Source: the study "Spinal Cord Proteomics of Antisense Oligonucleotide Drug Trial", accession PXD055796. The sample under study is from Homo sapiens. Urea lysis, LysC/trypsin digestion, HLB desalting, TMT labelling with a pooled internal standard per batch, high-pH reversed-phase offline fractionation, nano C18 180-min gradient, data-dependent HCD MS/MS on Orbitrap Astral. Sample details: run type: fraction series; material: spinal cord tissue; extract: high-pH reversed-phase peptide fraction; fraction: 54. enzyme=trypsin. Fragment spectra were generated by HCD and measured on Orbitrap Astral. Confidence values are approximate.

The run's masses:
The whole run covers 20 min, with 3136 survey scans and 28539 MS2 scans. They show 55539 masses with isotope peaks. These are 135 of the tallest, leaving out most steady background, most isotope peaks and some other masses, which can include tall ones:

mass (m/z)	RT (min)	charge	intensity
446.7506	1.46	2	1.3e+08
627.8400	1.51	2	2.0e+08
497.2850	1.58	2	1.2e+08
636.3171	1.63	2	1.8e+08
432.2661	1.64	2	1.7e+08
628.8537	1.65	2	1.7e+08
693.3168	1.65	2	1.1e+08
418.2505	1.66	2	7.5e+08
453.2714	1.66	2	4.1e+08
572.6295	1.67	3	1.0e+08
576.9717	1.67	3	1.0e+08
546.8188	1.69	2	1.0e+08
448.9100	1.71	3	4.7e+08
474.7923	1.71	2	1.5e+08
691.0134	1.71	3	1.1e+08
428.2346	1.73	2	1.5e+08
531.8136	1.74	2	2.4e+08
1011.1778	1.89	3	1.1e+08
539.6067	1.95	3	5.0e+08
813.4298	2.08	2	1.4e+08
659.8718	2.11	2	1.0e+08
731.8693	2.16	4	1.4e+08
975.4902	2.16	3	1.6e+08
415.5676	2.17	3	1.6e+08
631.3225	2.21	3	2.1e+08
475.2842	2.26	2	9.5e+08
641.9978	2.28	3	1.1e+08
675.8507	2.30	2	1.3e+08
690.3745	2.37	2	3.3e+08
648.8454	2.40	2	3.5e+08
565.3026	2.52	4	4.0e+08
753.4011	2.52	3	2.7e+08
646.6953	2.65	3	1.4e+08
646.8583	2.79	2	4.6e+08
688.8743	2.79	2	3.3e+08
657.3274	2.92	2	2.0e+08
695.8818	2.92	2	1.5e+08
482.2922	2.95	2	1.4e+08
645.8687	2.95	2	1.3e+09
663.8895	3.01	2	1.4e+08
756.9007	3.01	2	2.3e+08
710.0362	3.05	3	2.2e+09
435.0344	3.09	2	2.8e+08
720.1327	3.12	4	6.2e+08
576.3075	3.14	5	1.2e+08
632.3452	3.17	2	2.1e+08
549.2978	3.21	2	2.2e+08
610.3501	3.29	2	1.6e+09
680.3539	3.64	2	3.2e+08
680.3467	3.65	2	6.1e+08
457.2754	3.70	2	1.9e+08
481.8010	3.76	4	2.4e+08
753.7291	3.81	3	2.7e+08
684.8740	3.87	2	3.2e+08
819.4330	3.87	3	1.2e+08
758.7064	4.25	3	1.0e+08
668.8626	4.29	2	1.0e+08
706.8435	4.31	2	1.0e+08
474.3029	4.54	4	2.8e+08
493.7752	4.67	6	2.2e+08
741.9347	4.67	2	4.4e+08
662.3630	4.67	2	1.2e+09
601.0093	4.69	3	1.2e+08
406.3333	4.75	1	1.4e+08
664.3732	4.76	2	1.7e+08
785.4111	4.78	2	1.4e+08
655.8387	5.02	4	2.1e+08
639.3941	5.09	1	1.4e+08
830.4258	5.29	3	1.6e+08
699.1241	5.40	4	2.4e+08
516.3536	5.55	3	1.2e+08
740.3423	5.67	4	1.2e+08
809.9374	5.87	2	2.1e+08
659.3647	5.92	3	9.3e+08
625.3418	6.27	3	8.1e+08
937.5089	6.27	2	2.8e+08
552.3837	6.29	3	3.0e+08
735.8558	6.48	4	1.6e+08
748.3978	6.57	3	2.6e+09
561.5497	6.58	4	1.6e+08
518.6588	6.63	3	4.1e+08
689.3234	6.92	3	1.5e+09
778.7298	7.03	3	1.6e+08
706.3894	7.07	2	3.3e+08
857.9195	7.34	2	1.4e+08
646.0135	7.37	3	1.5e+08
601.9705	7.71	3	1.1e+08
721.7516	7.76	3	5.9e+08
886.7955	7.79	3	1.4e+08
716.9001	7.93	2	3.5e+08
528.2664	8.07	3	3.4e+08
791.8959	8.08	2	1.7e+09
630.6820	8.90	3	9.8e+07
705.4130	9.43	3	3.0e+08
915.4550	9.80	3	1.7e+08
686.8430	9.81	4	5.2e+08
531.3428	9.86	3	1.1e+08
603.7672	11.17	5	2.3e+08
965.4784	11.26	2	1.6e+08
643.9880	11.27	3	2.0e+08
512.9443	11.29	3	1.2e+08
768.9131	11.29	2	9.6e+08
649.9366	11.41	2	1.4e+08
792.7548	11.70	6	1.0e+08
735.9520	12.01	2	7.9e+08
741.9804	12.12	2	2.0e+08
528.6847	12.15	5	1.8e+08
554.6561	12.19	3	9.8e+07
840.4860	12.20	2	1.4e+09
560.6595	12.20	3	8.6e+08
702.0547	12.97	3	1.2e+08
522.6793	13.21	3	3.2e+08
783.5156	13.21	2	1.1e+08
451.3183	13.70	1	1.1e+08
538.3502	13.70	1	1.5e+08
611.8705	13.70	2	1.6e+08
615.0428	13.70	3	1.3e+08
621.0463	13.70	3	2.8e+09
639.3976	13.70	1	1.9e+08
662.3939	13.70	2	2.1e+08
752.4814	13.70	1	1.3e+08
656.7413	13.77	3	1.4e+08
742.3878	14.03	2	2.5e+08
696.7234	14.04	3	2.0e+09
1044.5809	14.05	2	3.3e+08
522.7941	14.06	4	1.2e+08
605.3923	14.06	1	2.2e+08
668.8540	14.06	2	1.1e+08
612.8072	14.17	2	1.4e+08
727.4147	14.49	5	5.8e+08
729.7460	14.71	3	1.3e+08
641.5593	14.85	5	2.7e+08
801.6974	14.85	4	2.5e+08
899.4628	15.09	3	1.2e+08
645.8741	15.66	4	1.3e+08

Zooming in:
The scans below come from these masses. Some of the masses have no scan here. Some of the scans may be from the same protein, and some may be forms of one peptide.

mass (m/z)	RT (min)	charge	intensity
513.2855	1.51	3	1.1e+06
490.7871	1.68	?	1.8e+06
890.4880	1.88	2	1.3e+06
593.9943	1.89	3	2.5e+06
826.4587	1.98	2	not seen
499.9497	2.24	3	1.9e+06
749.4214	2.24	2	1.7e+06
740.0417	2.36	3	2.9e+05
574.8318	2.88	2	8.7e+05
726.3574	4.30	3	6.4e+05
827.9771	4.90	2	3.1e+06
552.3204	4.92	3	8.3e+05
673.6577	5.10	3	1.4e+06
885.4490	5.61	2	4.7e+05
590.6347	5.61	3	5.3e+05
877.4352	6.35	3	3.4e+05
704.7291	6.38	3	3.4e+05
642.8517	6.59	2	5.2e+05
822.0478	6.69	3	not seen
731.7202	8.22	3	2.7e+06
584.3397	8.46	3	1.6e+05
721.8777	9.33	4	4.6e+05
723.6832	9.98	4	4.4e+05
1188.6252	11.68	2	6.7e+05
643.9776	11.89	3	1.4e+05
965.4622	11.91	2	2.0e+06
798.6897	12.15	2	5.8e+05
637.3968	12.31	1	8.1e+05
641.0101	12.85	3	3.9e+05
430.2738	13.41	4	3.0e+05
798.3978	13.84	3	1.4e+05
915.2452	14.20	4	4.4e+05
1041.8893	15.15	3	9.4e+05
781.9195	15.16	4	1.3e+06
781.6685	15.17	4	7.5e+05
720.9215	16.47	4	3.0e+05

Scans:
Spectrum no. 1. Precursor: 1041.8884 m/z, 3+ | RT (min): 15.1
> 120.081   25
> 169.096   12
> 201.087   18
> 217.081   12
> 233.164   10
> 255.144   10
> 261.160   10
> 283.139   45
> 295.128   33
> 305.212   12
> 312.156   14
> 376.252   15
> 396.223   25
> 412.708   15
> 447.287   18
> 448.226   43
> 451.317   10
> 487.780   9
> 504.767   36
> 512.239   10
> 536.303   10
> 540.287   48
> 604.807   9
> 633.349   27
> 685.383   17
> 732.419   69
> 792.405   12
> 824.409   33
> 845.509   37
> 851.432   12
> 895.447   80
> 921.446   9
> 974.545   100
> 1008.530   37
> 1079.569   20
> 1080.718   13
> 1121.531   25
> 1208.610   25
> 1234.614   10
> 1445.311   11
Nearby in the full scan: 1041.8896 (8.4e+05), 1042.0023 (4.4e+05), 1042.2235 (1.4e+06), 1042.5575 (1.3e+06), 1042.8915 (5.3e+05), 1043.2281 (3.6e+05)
Peptide call: (tmtpro)-AAGEVLEPANLLAEEK(tmtpro)DEDLLFE - 90%
Assignments: 295.128 = y_2+; 376.252 = b_1+; 447.287 = b_2+; 633.349 = b_4+; 732.419 = b_5+; 845.509 = b_6+; 974.545 = b_7+; 283.139 = int. PAN; 396.223 = int. PANL; 792.405 = int. K(tmtpro)DED; 120.081 = imm(F); 305.212 = tag ion

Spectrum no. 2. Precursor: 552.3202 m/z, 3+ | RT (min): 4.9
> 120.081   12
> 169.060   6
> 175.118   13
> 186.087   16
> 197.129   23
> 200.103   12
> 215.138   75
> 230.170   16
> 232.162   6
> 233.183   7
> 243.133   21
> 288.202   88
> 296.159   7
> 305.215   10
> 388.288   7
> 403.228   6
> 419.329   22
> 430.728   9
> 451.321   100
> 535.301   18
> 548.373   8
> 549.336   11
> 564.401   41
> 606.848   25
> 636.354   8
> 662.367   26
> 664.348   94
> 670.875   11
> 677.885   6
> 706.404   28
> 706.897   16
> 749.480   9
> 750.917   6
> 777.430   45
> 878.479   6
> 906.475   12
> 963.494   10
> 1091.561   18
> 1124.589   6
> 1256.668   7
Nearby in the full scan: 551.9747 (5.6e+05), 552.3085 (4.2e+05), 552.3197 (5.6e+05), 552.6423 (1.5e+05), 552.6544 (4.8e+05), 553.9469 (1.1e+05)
Peptide call: (tmtpro)-TEELEGQIK(tmtpro) - 99%
Assignments: 451.321 = y_1+; 564.401 = y_2+; 749.480 = y_4+; 535.301 = b_2+; 664.348 = b_3+; 777.430 = b_4+; 906.475 = b_5+; 963.494 = b_6+; 1091.561 = b_7+; 636.354 = a_3+; 878.479 = a_5+; 186.087 = int. GQ; 215.138 = int. EL-CO; 243.133 = int. EL; 305.215 = tag ion

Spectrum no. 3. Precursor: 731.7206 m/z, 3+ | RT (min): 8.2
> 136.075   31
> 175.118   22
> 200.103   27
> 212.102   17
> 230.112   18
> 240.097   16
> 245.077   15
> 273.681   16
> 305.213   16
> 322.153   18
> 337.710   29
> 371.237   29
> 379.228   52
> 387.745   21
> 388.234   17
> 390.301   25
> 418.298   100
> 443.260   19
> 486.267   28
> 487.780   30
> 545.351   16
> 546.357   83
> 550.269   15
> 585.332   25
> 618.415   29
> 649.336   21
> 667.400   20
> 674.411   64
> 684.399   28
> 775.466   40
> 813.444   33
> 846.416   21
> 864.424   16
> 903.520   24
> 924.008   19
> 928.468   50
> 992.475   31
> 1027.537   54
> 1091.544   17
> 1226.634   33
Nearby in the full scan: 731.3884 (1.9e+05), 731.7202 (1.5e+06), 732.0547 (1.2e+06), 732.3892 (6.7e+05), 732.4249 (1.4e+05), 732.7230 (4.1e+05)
Peptide call: (tmtpro)-LQQTQAQVDEVVDIM(ox)R - 99%
Assignments: 175.118 = y_1+; 322.153 = y_2+; 550.269 = y_4+; 649.336 = y_5+; 992.475 = y_8+; 1091.544 = y_9+; 418.298 = b_1+; 546.357 = b_2+; 674.411 = b_3+; 775.466 = b_4+; 903.520 = b_5+; 371.237 = y_3-CH4SO+; 486.267 = y_4-CH4SO+; 585.332 = y_5-CH4SO+; 684.399 = y_6-CH4SO+; 813.444 = y_7-CH4SO+; 928.468 = y_8-CH4SO+; 1027.537 = y_9-CH4SO+; 1226.634 = y_11-CH4SO+; 390.301 = a_1+; 305.213 = tag ion

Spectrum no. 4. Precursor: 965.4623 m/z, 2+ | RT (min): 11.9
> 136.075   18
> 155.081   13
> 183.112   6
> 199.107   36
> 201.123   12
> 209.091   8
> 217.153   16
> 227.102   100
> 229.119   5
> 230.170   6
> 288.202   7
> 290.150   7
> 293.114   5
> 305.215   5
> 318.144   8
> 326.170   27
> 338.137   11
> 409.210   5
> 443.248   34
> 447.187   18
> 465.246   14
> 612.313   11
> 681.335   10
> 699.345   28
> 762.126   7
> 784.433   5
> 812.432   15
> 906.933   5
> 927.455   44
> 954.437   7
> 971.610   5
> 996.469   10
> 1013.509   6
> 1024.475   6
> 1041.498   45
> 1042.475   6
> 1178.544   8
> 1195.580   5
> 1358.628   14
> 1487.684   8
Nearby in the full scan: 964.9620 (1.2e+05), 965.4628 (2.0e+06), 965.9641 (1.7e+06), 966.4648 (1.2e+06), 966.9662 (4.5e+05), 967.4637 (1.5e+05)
Peptide call: (tmtpro)-C(cam)FSIDNPGYEPEVV - 99%
Assignments: 217.153 = y_2+; 443.248 = y_4+; 465.246 = b_1+; 612.313 = b_2+; 699.345 = b_3+; 812.432 = b_4+; 927.455 = b_5+; 1041.498 = b_6+; 1195.580 = b_8+; 1358.628 = b_9+; 1487.684 = b_10+; 681.335 = b_3-H2O+; 1024.475 = b_6-NH3+; 1178.544 = b_8-NH3+; 784.433 = a_4+; 1013.509 = a_6+; 155.081 = int. PG; 183.112 = int. SI-H2O; 199.107 = int. EP-CO; 201.123 = int. SI; 209.091 = int. EP-H2O; 227.102 = int. EP; 229.119 = int. ID; 293.114 = int. YE; 318.144 = int. PGY; 326.170 = int. PEV; 447.187 = int. PGYE; 136.075 = imm(Y); 305.215 = tag ion

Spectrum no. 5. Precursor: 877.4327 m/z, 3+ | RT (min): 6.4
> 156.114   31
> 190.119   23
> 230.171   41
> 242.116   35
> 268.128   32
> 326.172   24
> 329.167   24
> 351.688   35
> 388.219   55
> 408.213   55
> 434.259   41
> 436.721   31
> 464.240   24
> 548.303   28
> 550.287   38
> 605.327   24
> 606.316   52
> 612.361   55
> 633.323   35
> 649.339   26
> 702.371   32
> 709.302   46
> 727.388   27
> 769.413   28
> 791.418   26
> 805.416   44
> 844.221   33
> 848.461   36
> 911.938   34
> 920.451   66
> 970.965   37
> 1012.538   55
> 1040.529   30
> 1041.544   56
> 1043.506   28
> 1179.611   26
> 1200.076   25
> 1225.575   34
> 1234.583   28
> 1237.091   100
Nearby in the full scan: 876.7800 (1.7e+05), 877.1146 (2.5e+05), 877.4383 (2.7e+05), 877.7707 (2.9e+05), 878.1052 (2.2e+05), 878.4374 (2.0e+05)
Peptide call: (tmtpro)-EQQDGEADDDK(tmtpro)FPVC(cam)IR - 90%
Assignments: 791.418 = y_6+; 612.361 = y_7++; 727.388 = y_9++; 970.965 = y_14++; 434.259 = b_1+; 920.451 = b_11++; 911.938 = b_11-NH3++

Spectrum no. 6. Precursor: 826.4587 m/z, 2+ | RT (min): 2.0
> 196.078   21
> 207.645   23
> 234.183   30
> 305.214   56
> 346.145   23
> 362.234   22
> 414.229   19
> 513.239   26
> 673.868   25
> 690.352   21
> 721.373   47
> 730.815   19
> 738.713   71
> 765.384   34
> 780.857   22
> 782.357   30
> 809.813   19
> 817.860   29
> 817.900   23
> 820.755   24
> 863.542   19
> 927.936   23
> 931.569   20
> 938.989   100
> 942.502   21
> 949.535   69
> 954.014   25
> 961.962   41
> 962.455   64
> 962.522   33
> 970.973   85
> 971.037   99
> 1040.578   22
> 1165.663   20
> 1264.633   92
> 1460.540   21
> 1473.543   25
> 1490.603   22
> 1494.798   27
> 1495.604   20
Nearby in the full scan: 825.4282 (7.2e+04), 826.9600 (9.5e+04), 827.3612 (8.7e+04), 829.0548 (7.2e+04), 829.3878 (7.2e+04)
Peptide call: unassigned

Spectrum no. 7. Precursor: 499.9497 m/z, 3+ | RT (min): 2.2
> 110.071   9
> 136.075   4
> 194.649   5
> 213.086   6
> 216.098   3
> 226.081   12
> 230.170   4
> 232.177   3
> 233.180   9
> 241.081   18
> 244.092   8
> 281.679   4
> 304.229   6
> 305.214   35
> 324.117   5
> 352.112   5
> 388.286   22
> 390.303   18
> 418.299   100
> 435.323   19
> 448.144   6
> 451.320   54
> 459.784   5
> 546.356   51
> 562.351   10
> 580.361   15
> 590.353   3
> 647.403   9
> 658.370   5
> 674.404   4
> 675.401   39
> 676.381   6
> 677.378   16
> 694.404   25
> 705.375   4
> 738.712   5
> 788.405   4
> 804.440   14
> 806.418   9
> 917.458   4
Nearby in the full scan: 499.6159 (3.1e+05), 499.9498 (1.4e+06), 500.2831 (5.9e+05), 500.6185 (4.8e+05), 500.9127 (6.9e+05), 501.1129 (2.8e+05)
Peptide call: (tmtpro)-LQEENEK(tmtpro) - 99%
Assignments: 451.320 = y_1+; 580.361 = y_2+; 694.404 = y_3+; 418.299 = b_1+; 546.356 = b_2+; 675.401 = b_3+; 804.440 = b_4+; 562.351 = y_2-H2O+; 281.679 = y_2-H2O++; 677.378 = y_3-NH3+; 806.418 = y_4-NH3+; 658.370 = b_3-NH3+; 390.303 = a_1+; 647.403 = a_3+; 216.098 = int. EN-CO; 226.081 = int. EN-H2O; 244.092 = int. EN; 305.214 = tag ion

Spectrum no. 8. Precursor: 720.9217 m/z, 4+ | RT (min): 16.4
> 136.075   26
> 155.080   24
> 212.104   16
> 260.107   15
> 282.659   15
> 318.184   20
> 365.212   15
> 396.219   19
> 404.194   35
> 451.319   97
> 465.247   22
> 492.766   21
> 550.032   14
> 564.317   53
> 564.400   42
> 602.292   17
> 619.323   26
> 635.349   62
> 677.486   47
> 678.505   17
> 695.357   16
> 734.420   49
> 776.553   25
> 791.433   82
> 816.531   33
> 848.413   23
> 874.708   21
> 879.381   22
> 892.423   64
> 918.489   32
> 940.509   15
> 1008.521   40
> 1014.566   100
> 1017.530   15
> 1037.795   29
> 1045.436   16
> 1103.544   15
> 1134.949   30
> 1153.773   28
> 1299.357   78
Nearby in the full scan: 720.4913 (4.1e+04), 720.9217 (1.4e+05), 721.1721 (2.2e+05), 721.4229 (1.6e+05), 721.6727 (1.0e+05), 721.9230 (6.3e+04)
Peptide call: (tmtpro)-C(cam)VAVGPGGYAVVVC(cam)IGQIVLLK(tmtpro) - 90%
Assignments: 451.319 = y_1+; 564.400 = y_2+; 677.486 = y_3+; 776.553 = y_4+; 465.247 = b_1+; 564.317 = b_2+; 635.349 = b_3+; 734.420 = b_4+; 791.433 = b_5+; 212.104 = int. GPG; 136.075 = imm(Y)

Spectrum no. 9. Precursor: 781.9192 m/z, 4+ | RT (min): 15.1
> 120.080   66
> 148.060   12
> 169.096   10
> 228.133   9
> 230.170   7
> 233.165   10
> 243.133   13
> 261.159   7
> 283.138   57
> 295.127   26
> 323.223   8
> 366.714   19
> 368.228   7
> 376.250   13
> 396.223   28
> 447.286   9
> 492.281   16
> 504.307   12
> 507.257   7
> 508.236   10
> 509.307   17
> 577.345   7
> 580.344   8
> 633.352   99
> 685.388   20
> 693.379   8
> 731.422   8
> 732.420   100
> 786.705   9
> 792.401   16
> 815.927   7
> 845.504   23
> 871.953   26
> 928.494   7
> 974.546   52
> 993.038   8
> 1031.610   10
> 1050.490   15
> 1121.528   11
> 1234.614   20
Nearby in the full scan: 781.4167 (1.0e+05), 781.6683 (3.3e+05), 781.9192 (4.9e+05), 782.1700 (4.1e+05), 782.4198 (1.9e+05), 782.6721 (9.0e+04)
Peptide call: (tmtpro)-AAGEVLEPANLLAEEK(tmtpro)DEDLLFE via the M+1 peak - 90%
Assignments: 148.060 = y_1+; 295.127 = y_2+; 376.250 = b_1+; 447.286 = b_2+; 504.307 = b_3+; 633.352 = b_4+; 732.420 = b_5+; 845.504 = b_6+; 974.546 = b_7+; 169.096 = int. PA; 228.133 = int. NL; 233.165 = int. LF-CO; 243.133 = int. LE; 261.159 = int. LF; 283.138 = int. PAN; 396.223 = int. PANL; 509.307 = int. PANLL; 580.344 = int. PANLLA; 792.401 = int. K(tmtpro)DED; 120.080 = imm(F)

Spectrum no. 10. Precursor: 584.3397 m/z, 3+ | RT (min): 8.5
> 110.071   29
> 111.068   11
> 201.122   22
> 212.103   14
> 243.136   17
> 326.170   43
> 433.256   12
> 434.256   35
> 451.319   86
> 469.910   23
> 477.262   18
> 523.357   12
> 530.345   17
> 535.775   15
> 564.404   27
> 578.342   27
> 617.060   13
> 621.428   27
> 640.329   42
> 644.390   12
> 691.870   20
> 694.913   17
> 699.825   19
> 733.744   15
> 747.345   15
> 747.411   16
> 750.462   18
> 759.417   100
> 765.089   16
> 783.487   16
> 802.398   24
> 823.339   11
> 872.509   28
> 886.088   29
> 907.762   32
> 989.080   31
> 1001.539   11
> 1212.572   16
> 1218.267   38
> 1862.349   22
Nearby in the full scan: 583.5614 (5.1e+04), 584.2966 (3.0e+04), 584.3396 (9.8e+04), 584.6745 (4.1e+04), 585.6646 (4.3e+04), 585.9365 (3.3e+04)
Peptide call: (tmtpro)-EPIDIEEGIK(tmtpro) - 99%
Assignments: 451.319 = y_1+; 564.404 = y_2+; 621.428 = y_3+; 750.462 = y_4+; 434.256 = b_1+; 644.390 = b_3+; 759.417 = b_4+; 872.509 = b_5+; 1001.539 = b_6+; 578.342 = prec-H2O+++; 326.170 = int. PID

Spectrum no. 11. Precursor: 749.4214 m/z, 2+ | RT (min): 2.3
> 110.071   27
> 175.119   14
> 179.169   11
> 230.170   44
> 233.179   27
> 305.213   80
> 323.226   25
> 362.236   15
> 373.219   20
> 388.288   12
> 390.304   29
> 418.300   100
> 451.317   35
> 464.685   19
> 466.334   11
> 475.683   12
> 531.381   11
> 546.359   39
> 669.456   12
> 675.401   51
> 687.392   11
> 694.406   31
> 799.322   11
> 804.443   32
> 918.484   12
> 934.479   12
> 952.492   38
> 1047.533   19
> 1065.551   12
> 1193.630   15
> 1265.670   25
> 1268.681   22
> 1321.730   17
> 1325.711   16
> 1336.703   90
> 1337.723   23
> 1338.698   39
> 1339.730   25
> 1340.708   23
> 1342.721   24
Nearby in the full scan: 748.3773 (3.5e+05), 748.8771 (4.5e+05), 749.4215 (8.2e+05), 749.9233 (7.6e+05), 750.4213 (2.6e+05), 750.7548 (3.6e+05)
The same neutral mass as scan 7, in a different charge state and at about the same time. The peaks in common include scan 7's b_1+, b_2+, b_3+, b_4+, y_1+ and y_3+.
Peptide call: (tmtpro)-LQEENEK(tmtpro) - 99%
Assignments: 451.317 = y_1+; 694.406 = y_3+; 952.492 = y_5+; 418.300 = b_1+; 546.359 = b_2+; 675.401 = b_3+; 804.443 = b_4+; 918.484 = b_5+; 1047.533 = b_6+; 934.479 = y_5-H2O+; 390.304 = a_1+; 305.213 = tag ion

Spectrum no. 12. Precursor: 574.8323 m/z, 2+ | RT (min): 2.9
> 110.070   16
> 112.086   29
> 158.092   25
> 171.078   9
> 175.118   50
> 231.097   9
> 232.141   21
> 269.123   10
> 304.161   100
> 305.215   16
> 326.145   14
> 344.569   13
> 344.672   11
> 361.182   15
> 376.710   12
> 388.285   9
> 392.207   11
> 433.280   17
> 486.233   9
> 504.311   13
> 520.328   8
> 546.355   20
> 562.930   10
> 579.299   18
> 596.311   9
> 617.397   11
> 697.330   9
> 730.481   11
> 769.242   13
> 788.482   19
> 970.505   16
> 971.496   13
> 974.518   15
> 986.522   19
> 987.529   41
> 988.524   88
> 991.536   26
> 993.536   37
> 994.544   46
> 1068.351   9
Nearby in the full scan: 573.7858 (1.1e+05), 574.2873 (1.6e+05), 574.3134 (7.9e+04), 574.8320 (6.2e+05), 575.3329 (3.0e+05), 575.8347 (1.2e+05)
Peptide call: (tmtpro)-QLLEEGR - 98%
Assignments: 175.118 = y_1+; 232.141 = y_2+; 361.182 = y_3+; 546.355 = b_2+; 788.482 = b_4+; 158.092 = y_1-NH3+; 112.086 = imm(R-NH3); 305.215 = tag ion

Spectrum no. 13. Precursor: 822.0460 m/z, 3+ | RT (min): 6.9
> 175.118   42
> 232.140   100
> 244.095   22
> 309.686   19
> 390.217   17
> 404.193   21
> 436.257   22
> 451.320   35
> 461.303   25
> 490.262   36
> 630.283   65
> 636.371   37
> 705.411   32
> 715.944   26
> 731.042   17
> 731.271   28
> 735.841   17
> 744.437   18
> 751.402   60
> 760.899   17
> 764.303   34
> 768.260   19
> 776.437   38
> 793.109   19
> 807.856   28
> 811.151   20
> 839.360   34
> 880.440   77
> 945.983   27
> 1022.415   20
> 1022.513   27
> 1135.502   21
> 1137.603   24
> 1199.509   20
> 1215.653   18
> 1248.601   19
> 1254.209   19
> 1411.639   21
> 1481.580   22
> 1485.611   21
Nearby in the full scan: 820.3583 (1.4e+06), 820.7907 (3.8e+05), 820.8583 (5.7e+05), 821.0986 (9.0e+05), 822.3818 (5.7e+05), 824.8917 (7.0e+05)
Peptide call: (tmtpro)-MTVDESGQLISC(cam)SM(ox)DDTVR - 90%
Assignments: 175.118 = y_1+; 490.262 = y_4+; 839.360 = y_7+; 1199.509 = y_10+; 436.257 = b_1+; 636.371 = b_3+; 751.402 = b_4+; 880.440 = b_5+; 1135.502 = y_10-CH4SO+; 1248.601 = b_9-NH3+

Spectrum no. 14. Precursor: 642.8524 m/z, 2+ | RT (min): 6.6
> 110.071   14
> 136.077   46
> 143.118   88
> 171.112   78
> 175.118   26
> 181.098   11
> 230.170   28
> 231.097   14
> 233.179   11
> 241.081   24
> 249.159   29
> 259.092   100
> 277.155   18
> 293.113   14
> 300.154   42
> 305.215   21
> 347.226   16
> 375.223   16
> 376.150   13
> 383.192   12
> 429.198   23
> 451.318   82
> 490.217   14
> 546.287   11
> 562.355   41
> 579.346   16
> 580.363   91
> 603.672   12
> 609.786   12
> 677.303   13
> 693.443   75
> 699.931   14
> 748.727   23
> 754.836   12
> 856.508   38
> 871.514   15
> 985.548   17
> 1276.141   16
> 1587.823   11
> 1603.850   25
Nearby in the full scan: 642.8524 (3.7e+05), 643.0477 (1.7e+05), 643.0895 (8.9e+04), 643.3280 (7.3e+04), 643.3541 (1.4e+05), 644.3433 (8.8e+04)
Peptide call: GLEEYLEK(tmtpro) - 99%
Assignments: 451.318 = y_1+; 580.363 = y_2+; 693.443 = y_3+; 856.508 = y_4+; 985.548 = y_5+; 171.112 = b_2+; 300.154 = b_3+; 429.198 = b_4+; 562.355 = y_2-H2O+; 143.118 = a_2+; 231.097 = int. EE-CO; 241.081 = int. EE-H2O; 249.159 = int. YL-CO; 259.092 = int. EE; 277.155 = int. YL; 293.113 = int. EY; 136.077 = imm(Y); 305.215 = tag ion

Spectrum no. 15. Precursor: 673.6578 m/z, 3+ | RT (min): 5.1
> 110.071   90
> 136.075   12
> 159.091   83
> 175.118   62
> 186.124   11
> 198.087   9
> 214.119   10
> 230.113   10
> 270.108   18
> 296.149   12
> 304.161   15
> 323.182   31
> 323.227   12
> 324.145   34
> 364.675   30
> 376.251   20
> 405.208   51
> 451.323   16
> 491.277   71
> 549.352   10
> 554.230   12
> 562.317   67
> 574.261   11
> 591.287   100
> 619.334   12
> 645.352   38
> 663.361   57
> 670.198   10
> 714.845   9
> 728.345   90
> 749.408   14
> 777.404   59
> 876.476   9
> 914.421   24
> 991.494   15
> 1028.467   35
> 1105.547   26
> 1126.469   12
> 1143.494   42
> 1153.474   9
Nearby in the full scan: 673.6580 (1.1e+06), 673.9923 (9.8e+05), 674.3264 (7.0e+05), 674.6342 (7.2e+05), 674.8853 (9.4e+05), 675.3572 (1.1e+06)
Peptide call: (tmtpro)-ADATNVN(deam)NWHWTER - 98%
Assignments: 175.118 = y_1+; 304.161 = y_2+; 405.208 = y_3+; 591.287 = y_4+; 296.149 = y_4++; 728.345 = y_5+; 364.675 = y_5++; 914.421 = y_6+; 1028.467 = y_7+; 1143.494 = y_8+; 376.251 = b_1+; 491.277 = b_2+; 562.317 = b_3+; 663.361 = b_4+; 777.404 = b_5+; 876.476 = b_6+; 991.494 = b_7+; 1105.547 = b_8+; 714.845 = b_10++; 574.261 = y_4-NH3+; 1126.469 = y_8-NH3+; 645.352 = b_4-H2O+; 749.408 = a_5+; 186.124 = int. NV-CO; 214.119 = int. NV; 324.145 = int. WH; 554.230 = int. HWTE; 110.071 = imm(H); 159.091 = imm(W)

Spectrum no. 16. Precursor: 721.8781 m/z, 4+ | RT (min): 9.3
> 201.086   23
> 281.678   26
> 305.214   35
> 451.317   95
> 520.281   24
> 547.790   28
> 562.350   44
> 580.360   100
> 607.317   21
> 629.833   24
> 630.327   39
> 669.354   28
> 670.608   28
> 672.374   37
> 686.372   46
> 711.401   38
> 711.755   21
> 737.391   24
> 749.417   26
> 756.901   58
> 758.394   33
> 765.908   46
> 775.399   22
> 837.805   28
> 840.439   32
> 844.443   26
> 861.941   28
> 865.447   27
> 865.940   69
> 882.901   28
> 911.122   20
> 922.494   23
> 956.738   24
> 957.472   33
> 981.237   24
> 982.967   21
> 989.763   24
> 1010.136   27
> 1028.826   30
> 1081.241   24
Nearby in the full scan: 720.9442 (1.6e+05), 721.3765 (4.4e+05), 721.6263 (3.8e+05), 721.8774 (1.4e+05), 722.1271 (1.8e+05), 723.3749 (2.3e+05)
Peptide call: (tmtpro)-Q(deam)HGMIRTEITGAEIAEEMEK(tmtpro) via the M+2 peak - 75%
Assignments: 451.317 = y_1+; 580.360 = y_2+; 711.401 = y_3+; 840.439 = y_4+; 629.833 = b_8++; 686.372 = b_9++; 865.447 = b_13++; 562.350 = y_2-H2O+; 281.678 = y_2-H2O++; 756.901 = b_11-NH3++; 305.214 = tag ion

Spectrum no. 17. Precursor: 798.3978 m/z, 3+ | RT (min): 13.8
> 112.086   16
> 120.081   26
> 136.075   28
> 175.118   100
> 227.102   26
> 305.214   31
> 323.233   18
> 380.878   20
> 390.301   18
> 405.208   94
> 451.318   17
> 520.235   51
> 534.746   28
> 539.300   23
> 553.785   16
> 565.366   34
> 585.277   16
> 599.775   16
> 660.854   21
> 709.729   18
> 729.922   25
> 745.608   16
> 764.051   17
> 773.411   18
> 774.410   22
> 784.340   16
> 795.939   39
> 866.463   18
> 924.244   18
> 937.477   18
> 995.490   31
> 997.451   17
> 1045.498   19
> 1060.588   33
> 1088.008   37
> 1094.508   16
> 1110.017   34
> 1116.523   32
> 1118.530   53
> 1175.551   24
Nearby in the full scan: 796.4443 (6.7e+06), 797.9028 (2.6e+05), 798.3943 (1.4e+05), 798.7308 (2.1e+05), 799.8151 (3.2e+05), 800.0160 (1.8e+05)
Peptide call: (tmtpro)-IFYPEIEEVQALDDTER plus a sodium ion in place of a proton (+21.982 Da), site not determined - 40%
Assignments: 175.118 = y_1+; 405.208 = y_3+; 520.235 = y_4+; 1175.551 = y_10+; 565.366 = b_2+; 390.301 = a_1+; 112.086 = imm(R-NH3); 120.081 = imm(F); 136.075 = imm(Y); 305.214 = tag ion

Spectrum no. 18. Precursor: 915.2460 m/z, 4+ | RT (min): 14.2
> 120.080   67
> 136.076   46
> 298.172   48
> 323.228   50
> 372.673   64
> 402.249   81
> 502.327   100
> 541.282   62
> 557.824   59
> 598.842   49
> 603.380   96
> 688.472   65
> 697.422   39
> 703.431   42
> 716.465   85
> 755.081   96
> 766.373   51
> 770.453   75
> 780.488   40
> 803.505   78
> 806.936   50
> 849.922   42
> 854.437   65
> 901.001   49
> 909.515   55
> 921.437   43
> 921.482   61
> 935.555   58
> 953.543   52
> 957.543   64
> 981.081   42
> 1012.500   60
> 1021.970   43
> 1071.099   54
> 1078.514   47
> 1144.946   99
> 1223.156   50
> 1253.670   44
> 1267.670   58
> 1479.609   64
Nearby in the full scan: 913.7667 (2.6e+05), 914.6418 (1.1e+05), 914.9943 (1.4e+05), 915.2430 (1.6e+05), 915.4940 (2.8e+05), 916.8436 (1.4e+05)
Peptide call: (tmtpro)-VGAAISMTYITSK(tmtpro)PIVFVGTGQTYC(cam)DLR via the M+1 peak - 40%
Assignments: 603.380 = b_4+; 716.465 = b_5+; 803.505 = b_6+; 854.437 = y_15-H2O++; 957.543 = b_13-H2O++; 688.472 = a_5+; 120.080 = imm(F); 136.076 = imm(Y)

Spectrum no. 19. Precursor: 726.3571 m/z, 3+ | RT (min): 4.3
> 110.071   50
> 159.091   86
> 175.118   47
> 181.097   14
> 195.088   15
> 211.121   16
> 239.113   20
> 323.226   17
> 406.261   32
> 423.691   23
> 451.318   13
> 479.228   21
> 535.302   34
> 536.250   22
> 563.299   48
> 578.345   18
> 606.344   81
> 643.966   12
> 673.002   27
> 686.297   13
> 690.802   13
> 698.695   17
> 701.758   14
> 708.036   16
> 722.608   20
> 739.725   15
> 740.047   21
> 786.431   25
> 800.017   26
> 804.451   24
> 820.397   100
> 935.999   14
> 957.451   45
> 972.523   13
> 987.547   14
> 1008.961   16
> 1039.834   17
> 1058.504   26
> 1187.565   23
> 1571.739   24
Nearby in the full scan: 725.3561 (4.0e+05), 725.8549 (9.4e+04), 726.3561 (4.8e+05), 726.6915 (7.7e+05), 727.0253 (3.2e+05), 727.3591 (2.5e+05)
Peptide call: (tmtpro)-TEAPTWETHGNLMTER - 99%
Assignments: 175.118 = y_1+; 536.250 = y_4+; 820.397 = y_7+; 957.451 = y_8+; 479.228 = y_8++; 1058.504 = y_9+; 1187.565 = y_10+; 1571.739 = y_13+; 406.261 = b_1+; 535.302 = b_2+; 606.344 = b_3+; 804.451 = b_5+; 786.431 = b_5-H2O+; 972.523 = b_6-H2O+; 578.345 = a_3+; 195.088 = int. HG; 211.121 = int. TH-CO; 239.113 = int. TH; 110.071 = imm(H); 159.091 = imm(W)

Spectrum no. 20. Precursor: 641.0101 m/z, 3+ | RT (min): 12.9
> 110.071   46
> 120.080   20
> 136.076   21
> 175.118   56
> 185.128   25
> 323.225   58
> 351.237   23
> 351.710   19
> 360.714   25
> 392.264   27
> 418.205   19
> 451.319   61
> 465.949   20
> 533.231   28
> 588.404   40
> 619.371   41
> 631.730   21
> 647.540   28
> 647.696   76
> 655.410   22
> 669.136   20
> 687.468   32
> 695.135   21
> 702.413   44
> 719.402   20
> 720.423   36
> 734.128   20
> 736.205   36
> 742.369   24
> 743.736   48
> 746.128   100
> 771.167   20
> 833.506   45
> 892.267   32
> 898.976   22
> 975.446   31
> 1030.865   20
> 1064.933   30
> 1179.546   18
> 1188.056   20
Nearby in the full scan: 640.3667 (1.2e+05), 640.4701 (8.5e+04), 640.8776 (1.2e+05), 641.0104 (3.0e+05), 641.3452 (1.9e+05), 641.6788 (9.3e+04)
Peptide call: (tmtpro)-NTVTLLEEALDQDR - 99%
Assignments: 175.118 = y_1+; 418.205 = y_3+; 533.231 = y_4+; 975.446 = y_8+; 619.371 = b_3+; 720.423 = b_4+; 833.506 = b_5+; 702.413 = b_4-H2O+

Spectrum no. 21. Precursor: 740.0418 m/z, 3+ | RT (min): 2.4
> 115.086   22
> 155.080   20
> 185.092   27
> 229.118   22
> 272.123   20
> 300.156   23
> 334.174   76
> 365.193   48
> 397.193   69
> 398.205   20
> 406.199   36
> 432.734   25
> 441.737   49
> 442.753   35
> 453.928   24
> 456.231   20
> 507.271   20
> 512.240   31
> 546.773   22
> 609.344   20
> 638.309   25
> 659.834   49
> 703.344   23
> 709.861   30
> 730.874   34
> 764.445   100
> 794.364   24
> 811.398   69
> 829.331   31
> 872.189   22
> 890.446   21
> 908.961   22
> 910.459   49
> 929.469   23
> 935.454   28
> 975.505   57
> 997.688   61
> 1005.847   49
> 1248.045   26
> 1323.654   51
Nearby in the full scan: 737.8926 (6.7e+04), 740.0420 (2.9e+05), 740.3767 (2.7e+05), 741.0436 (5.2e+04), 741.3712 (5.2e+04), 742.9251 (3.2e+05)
Peptide call: (tmtpro)-SQM(ox)SGVEAAASDPSEK(tmtpro) - 60%
Assignments: 764.445 = y_4+; 811.398 = b_5+; 910.459 = b_6+; 794.364 = b_5-NH3+; 975.505 = b_7-CH4SO+

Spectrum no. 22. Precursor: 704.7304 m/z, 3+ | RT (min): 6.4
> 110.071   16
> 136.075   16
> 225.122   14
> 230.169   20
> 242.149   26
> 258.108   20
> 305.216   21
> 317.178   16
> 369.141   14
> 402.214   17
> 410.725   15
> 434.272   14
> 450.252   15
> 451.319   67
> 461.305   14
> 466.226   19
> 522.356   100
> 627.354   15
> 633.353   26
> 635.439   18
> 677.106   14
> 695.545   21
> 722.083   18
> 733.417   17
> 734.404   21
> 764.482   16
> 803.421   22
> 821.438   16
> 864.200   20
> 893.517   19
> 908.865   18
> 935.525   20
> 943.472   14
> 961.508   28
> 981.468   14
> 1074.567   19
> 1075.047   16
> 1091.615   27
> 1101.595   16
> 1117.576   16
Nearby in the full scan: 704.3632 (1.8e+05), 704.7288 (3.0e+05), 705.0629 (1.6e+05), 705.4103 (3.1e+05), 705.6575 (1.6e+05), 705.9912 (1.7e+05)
Peptide call: (tmtpro)-QAETSRLQ(deam)EELAK(tmtpro) - 85%; or (tmtpro)-QAETSRLQEELAK(tmtpro) via the M+1 peak - 5%
Deamidation and a 13C precursor both add about 1 Da.
Assignments under the best match: 451.319 = y_1+; 522.356 = y_2+; 635.439 = y_3+; 764.482 = y_4+; 893.517 = y_5+; 633.353 = b_3+; 734.404 = b_4+; 821.438 = b_5+; 803.421 = b_5-H2O+; 305.216 = tag ion

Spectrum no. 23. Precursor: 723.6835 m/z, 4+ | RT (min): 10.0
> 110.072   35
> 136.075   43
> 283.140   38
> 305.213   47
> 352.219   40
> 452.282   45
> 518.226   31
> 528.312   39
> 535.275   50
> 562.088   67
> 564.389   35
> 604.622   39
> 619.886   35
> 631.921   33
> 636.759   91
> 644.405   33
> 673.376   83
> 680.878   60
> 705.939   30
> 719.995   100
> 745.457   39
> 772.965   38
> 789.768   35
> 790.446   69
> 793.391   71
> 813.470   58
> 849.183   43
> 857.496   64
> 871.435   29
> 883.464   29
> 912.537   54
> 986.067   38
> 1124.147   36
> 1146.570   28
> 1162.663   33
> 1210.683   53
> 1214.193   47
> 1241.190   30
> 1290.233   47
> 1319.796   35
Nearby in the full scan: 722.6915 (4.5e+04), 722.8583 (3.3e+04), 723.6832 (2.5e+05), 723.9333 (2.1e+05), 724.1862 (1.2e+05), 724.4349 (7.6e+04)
Peptide call: (tmtpro)-FK(tmtpro)VDLTPYPTISSINK(tmtpro)R - 90%
Assignments: 1319.796 = y_9+; 790.446 = y_11++; 452.282 = b_1+; 986.067 = b_12++; 136.075 = imm(Y); 305.213 = tag ion

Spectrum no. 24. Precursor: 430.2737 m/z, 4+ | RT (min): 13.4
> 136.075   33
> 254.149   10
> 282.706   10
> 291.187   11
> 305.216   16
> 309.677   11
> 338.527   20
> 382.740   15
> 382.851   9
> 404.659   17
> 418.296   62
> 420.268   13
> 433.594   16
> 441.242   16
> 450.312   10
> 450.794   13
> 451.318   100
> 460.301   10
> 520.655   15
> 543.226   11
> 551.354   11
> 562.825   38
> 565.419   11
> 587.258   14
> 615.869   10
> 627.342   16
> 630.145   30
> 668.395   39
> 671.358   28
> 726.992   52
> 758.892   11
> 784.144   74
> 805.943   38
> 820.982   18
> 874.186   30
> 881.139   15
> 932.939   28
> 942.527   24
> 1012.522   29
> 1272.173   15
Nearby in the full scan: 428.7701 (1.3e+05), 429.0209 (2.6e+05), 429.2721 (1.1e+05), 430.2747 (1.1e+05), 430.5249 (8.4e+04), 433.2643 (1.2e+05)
Peptide call: (tmtpro)-LYSILGTTLK(tmtpro) via the M+1 peak - 55%
Assignments: 451.318 = y_1+; 282.706 = y_2++; 418.296 = b_1+; 668.395 = b_3+; 460.301 = y_6-NH3++; 136.075 = imm(Y); 305.216 = tag ion

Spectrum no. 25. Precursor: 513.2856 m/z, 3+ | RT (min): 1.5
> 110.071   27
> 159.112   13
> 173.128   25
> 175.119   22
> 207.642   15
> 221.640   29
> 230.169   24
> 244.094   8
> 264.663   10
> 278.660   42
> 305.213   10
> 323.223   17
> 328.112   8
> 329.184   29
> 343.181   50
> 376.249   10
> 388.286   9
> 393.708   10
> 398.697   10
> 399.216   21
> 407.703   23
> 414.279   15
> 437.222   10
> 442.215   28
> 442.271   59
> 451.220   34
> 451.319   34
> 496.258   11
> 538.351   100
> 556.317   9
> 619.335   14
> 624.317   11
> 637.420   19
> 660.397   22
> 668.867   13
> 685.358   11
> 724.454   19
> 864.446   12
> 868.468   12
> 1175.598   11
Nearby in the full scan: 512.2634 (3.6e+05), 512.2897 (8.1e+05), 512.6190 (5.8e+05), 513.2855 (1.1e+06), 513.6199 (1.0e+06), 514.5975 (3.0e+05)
Peptide call: (tmtpro)-HNEESVSK(tmtpro) - 99%
Assignments: 451.319 = y_1+; 538.351 = y_2+; 637.420 = y_3+; 724.454 = y_4+; 442.271 = b_1+; 221.640 = b_1++; 556.317 = b_2+; 278.660 = b_2++; 685.358 = b_3+; 343.181 = b_3++; 407.703 = b_4++; 451.220 = b_5++; 398.697 = b_4-H2O++; 442.215 = b_5-H2O++; 414.279 = a_1+; 244.094 = int. NE; 110.071 = imm(H); 305.213 = tag ion

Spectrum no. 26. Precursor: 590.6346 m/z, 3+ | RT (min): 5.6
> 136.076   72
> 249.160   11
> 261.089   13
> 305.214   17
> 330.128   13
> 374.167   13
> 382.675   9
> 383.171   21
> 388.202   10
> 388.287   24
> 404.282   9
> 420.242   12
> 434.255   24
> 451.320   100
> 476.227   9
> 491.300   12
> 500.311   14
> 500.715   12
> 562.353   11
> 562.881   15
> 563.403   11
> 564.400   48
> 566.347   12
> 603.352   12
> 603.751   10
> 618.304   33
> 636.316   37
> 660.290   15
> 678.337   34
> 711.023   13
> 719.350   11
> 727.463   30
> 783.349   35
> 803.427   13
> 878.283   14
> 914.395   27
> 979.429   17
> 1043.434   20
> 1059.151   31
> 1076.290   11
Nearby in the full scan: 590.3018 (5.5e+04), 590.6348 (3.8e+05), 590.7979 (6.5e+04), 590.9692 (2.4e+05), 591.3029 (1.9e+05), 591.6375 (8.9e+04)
Peptide call: (tmtpro)-EDSM(ox)MEYLK(tmtpro) - 95%; or (tmtpro)-EDSMM(ox)EYLK(tmtpro) - 5%
Localization is not certain.
Assignments under the best match: 451.320 = y_1+; 564.400 = y_2+; 727.463 = y_3+; 434.255 = b_1+; 636.316 = b_3+; 783.349 = b_4+; 914.395 = b_5+; 1043.434 = b_6+; 420.242 = y_4-NH3++; 618.304 = b_3-H2O+; 719.350 = b_4-CH4SO+; 979.429 = b_6-CH4SO+; 261.089 = int. ME; 136.076 = imm(Y); 305.214 = tag ion

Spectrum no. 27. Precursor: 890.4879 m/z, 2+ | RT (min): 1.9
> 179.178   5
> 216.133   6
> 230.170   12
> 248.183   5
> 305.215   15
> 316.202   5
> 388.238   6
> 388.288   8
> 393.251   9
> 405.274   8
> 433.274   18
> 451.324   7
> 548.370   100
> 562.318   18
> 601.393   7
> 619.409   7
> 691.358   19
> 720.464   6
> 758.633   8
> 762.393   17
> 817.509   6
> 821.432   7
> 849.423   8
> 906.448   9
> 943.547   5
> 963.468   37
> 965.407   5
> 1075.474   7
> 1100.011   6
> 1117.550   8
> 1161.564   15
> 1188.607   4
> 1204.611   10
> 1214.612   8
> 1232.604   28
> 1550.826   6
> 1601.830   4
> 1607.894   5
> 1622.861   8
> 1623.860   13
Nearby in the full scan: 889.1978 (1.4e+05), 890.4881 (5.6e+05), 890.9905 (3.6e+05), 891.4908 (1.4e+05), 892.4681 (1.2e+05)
Peptide call: (tmtpro)-QEEASGGPTAPK(tmtpro) - 99%
Assignments: 451.324 = y_1+; 548.370 = y_2+; 619.409 = y_3+; 720.464 = y_4+; 817.509 = y_5+; 433.274 = b_1+; 562.318 = b_2+; 691.358 = b_3+; 762.393 = b_4+; 849.423 = b_5+; 906.448 = b_6+; 963.468 = b_7+; 1161.564 = b_9+; 1232.604 = b_10+; 405.274 = a_1+; 821.432 = a_5+; 1204.611 = a_10+; 305.215 = tag ion

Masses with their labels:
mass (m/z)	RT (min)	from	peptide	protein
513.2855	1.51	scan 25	(tmtpro)-HNEESVSK(tmtpro)	EEA1
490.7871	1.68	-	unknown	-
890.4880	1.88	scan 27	(tmtpro)-QEEASGGPTAPK(tmtpro)	VASP
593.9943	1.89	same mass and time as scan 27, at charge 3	(tmtpro)-QEEASGGPTAPK(tmtpro)	VASP
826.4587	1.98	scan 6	unknown	-
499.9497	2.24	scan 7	(tmtpro)-LQEENEK(tmtpro)	LZTFL1 (or a close relative)
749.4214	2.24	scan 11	(tmtpro)-LQEENEK(tmtpro)	LZTFL1 (or a close relative)
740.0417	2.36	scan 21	(tmtpro)-SQM(ox)SGVEAAASDPSEK(tmtpro) (uncertain)	FKBP15, if the peptide is right
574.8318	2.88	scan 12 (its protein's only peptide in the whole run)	(tmtpro)-QLLEEGR	MAN2B2 (rests on one peptide)
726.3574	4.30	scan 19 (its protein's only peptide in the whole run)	(tmtpro)-TEAPTWETHGNLMTER	NUP188 (rests on one peptide)
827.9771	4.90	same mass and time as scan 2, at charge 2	(tmtpro)-TEELEGQIK(tmtpro)	EEA1
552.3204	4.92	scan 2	(tmtpro)-TEELEGQIK(tmtpro)	EEA1
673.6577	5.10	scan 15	(tmtpro)-ADATNVN(deam)NWHWTER	AHSA1
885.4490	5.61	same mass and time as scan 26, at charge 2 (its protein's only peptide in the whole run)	(tmtpro)-EDSM(ox)MEYLK(tmtpro) (site uncertain)	RDX (rests on one peptide)
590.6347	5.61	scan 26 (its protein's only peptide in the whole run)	(tmtpro)-EDSM(ox)MEYLK(tmtpro) (site uncertain)	RDX (rests on one peptide)
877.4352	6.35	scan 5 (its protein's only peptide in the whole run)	(tmtpro)-EQQDGEADDDK(tmtpro)FPVC(cam)IR	SOX10 (rests on one peptide)
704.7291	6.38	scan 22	(tmtpro)-QAETSRLQ(deam)EELAK(tmtpro)	GRIPAP1
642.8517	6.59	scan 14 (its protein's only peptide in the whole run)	GLEEYLEK(tmtpro)	SNX27 (rests on one peptide)
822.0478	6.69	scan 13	(tmtpro)-MTVDESGQLISC(cam)SM(ox)DDTVR	WDR1
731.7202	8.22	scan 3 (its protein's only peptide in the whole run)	(tmtpro)-LQQTQAQVDEVVDIM(ox)R	VAMP2 (rests on one peptide)
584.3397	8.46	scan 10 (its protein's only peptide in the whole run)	(tmtpro)-EPIDIEEGIK(tmtpro)	SUCLA2 (rests on one peptide)
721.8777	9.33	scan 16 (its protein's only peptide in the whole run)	(tmtpro)-Q(deam)HGMIRTEITGAEIAEEMEK(tmtpro) via the M+2 peak (uncertain)	ASAP1, if the peptide is right (rests on one peptide)
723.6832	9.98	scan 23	(tmtpro)-FK(tmtpro)VDLTPYPTISSINK(tmtpro)R	GSTZ1
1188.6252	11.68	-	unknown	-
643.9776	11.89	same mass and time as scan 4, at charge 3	(tmtpro)-C(cam)FSIDNPGYEPEVV	WDR1
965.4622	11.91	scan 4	(tmtpro)-C(cam)FSIDNPGYEPEVV	WDR1
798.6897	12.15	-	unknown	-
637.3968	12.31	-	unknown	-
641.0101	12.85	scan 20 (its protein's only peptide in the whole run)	(tmtpro)-NTVTLLEEALDQDR	ASAP1 (rests on one peptide)
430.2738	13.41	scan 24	(tmtpro)-LYSILGTTLK(tmtpro) via the M+1 peak (uncertain)	WDR1, if the peptide is right
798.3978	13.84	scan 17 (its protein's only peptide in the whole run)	(tmtpro)-IFYPEIEEVQALDDTER + a sodium ion in place of a proton (+21.982 Da) (site open) (only a guess)	DUT, if the peptide is right (rests on one peptide)
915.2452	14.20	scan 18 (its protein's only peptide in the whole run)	(tmtpro)-VGAAISMTYITSK(tmtpro)PIVFVGTGQTYC(cam)DLR via the M+1 peak (only a guess)	SRPRA, if the peptide is right (rests on one peptide)
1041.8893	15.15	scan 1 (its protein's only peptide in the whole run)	(tmtpro)-AAGEVLEPANLLAEEK(tmtpro)DEDLLFE	ATP6V1D (rests on one peptide)
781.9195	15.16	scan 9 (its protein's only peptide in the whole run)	(tmtpro)-AAGEVLEPANLLAEEK(tmtpro)DEDLLFE via the M+1 peak	ATP6V1D (rests on one peptide)
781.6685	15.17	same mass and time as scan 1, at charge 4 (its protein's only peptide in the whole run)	(tmtpro)-AAGEVLEPANLLAEEK(tmtpro)DEDLLFE	ATP6V1D (rests on one peptide)
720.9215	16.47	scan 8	(tmtpro)-C(cam)VAVGPGGYAVVVC(cam)IGQIVLLK(tmtpro)	WDR1

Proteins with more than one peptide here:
- Scans 2 and 25: 2 peptides of Early endosome antigen 1 (EEA1, Q15075). These scans cover residues 325-332 and 725-733 of its 1411 residues.
- Scans 4, 8 and 13: 3 peptides of WD repeat-containing protein 1 (WDR1, O75083). These scans cover residues 371-389, 412-433 and 438-451 of its 606 residues. Scan 24 may belong here too.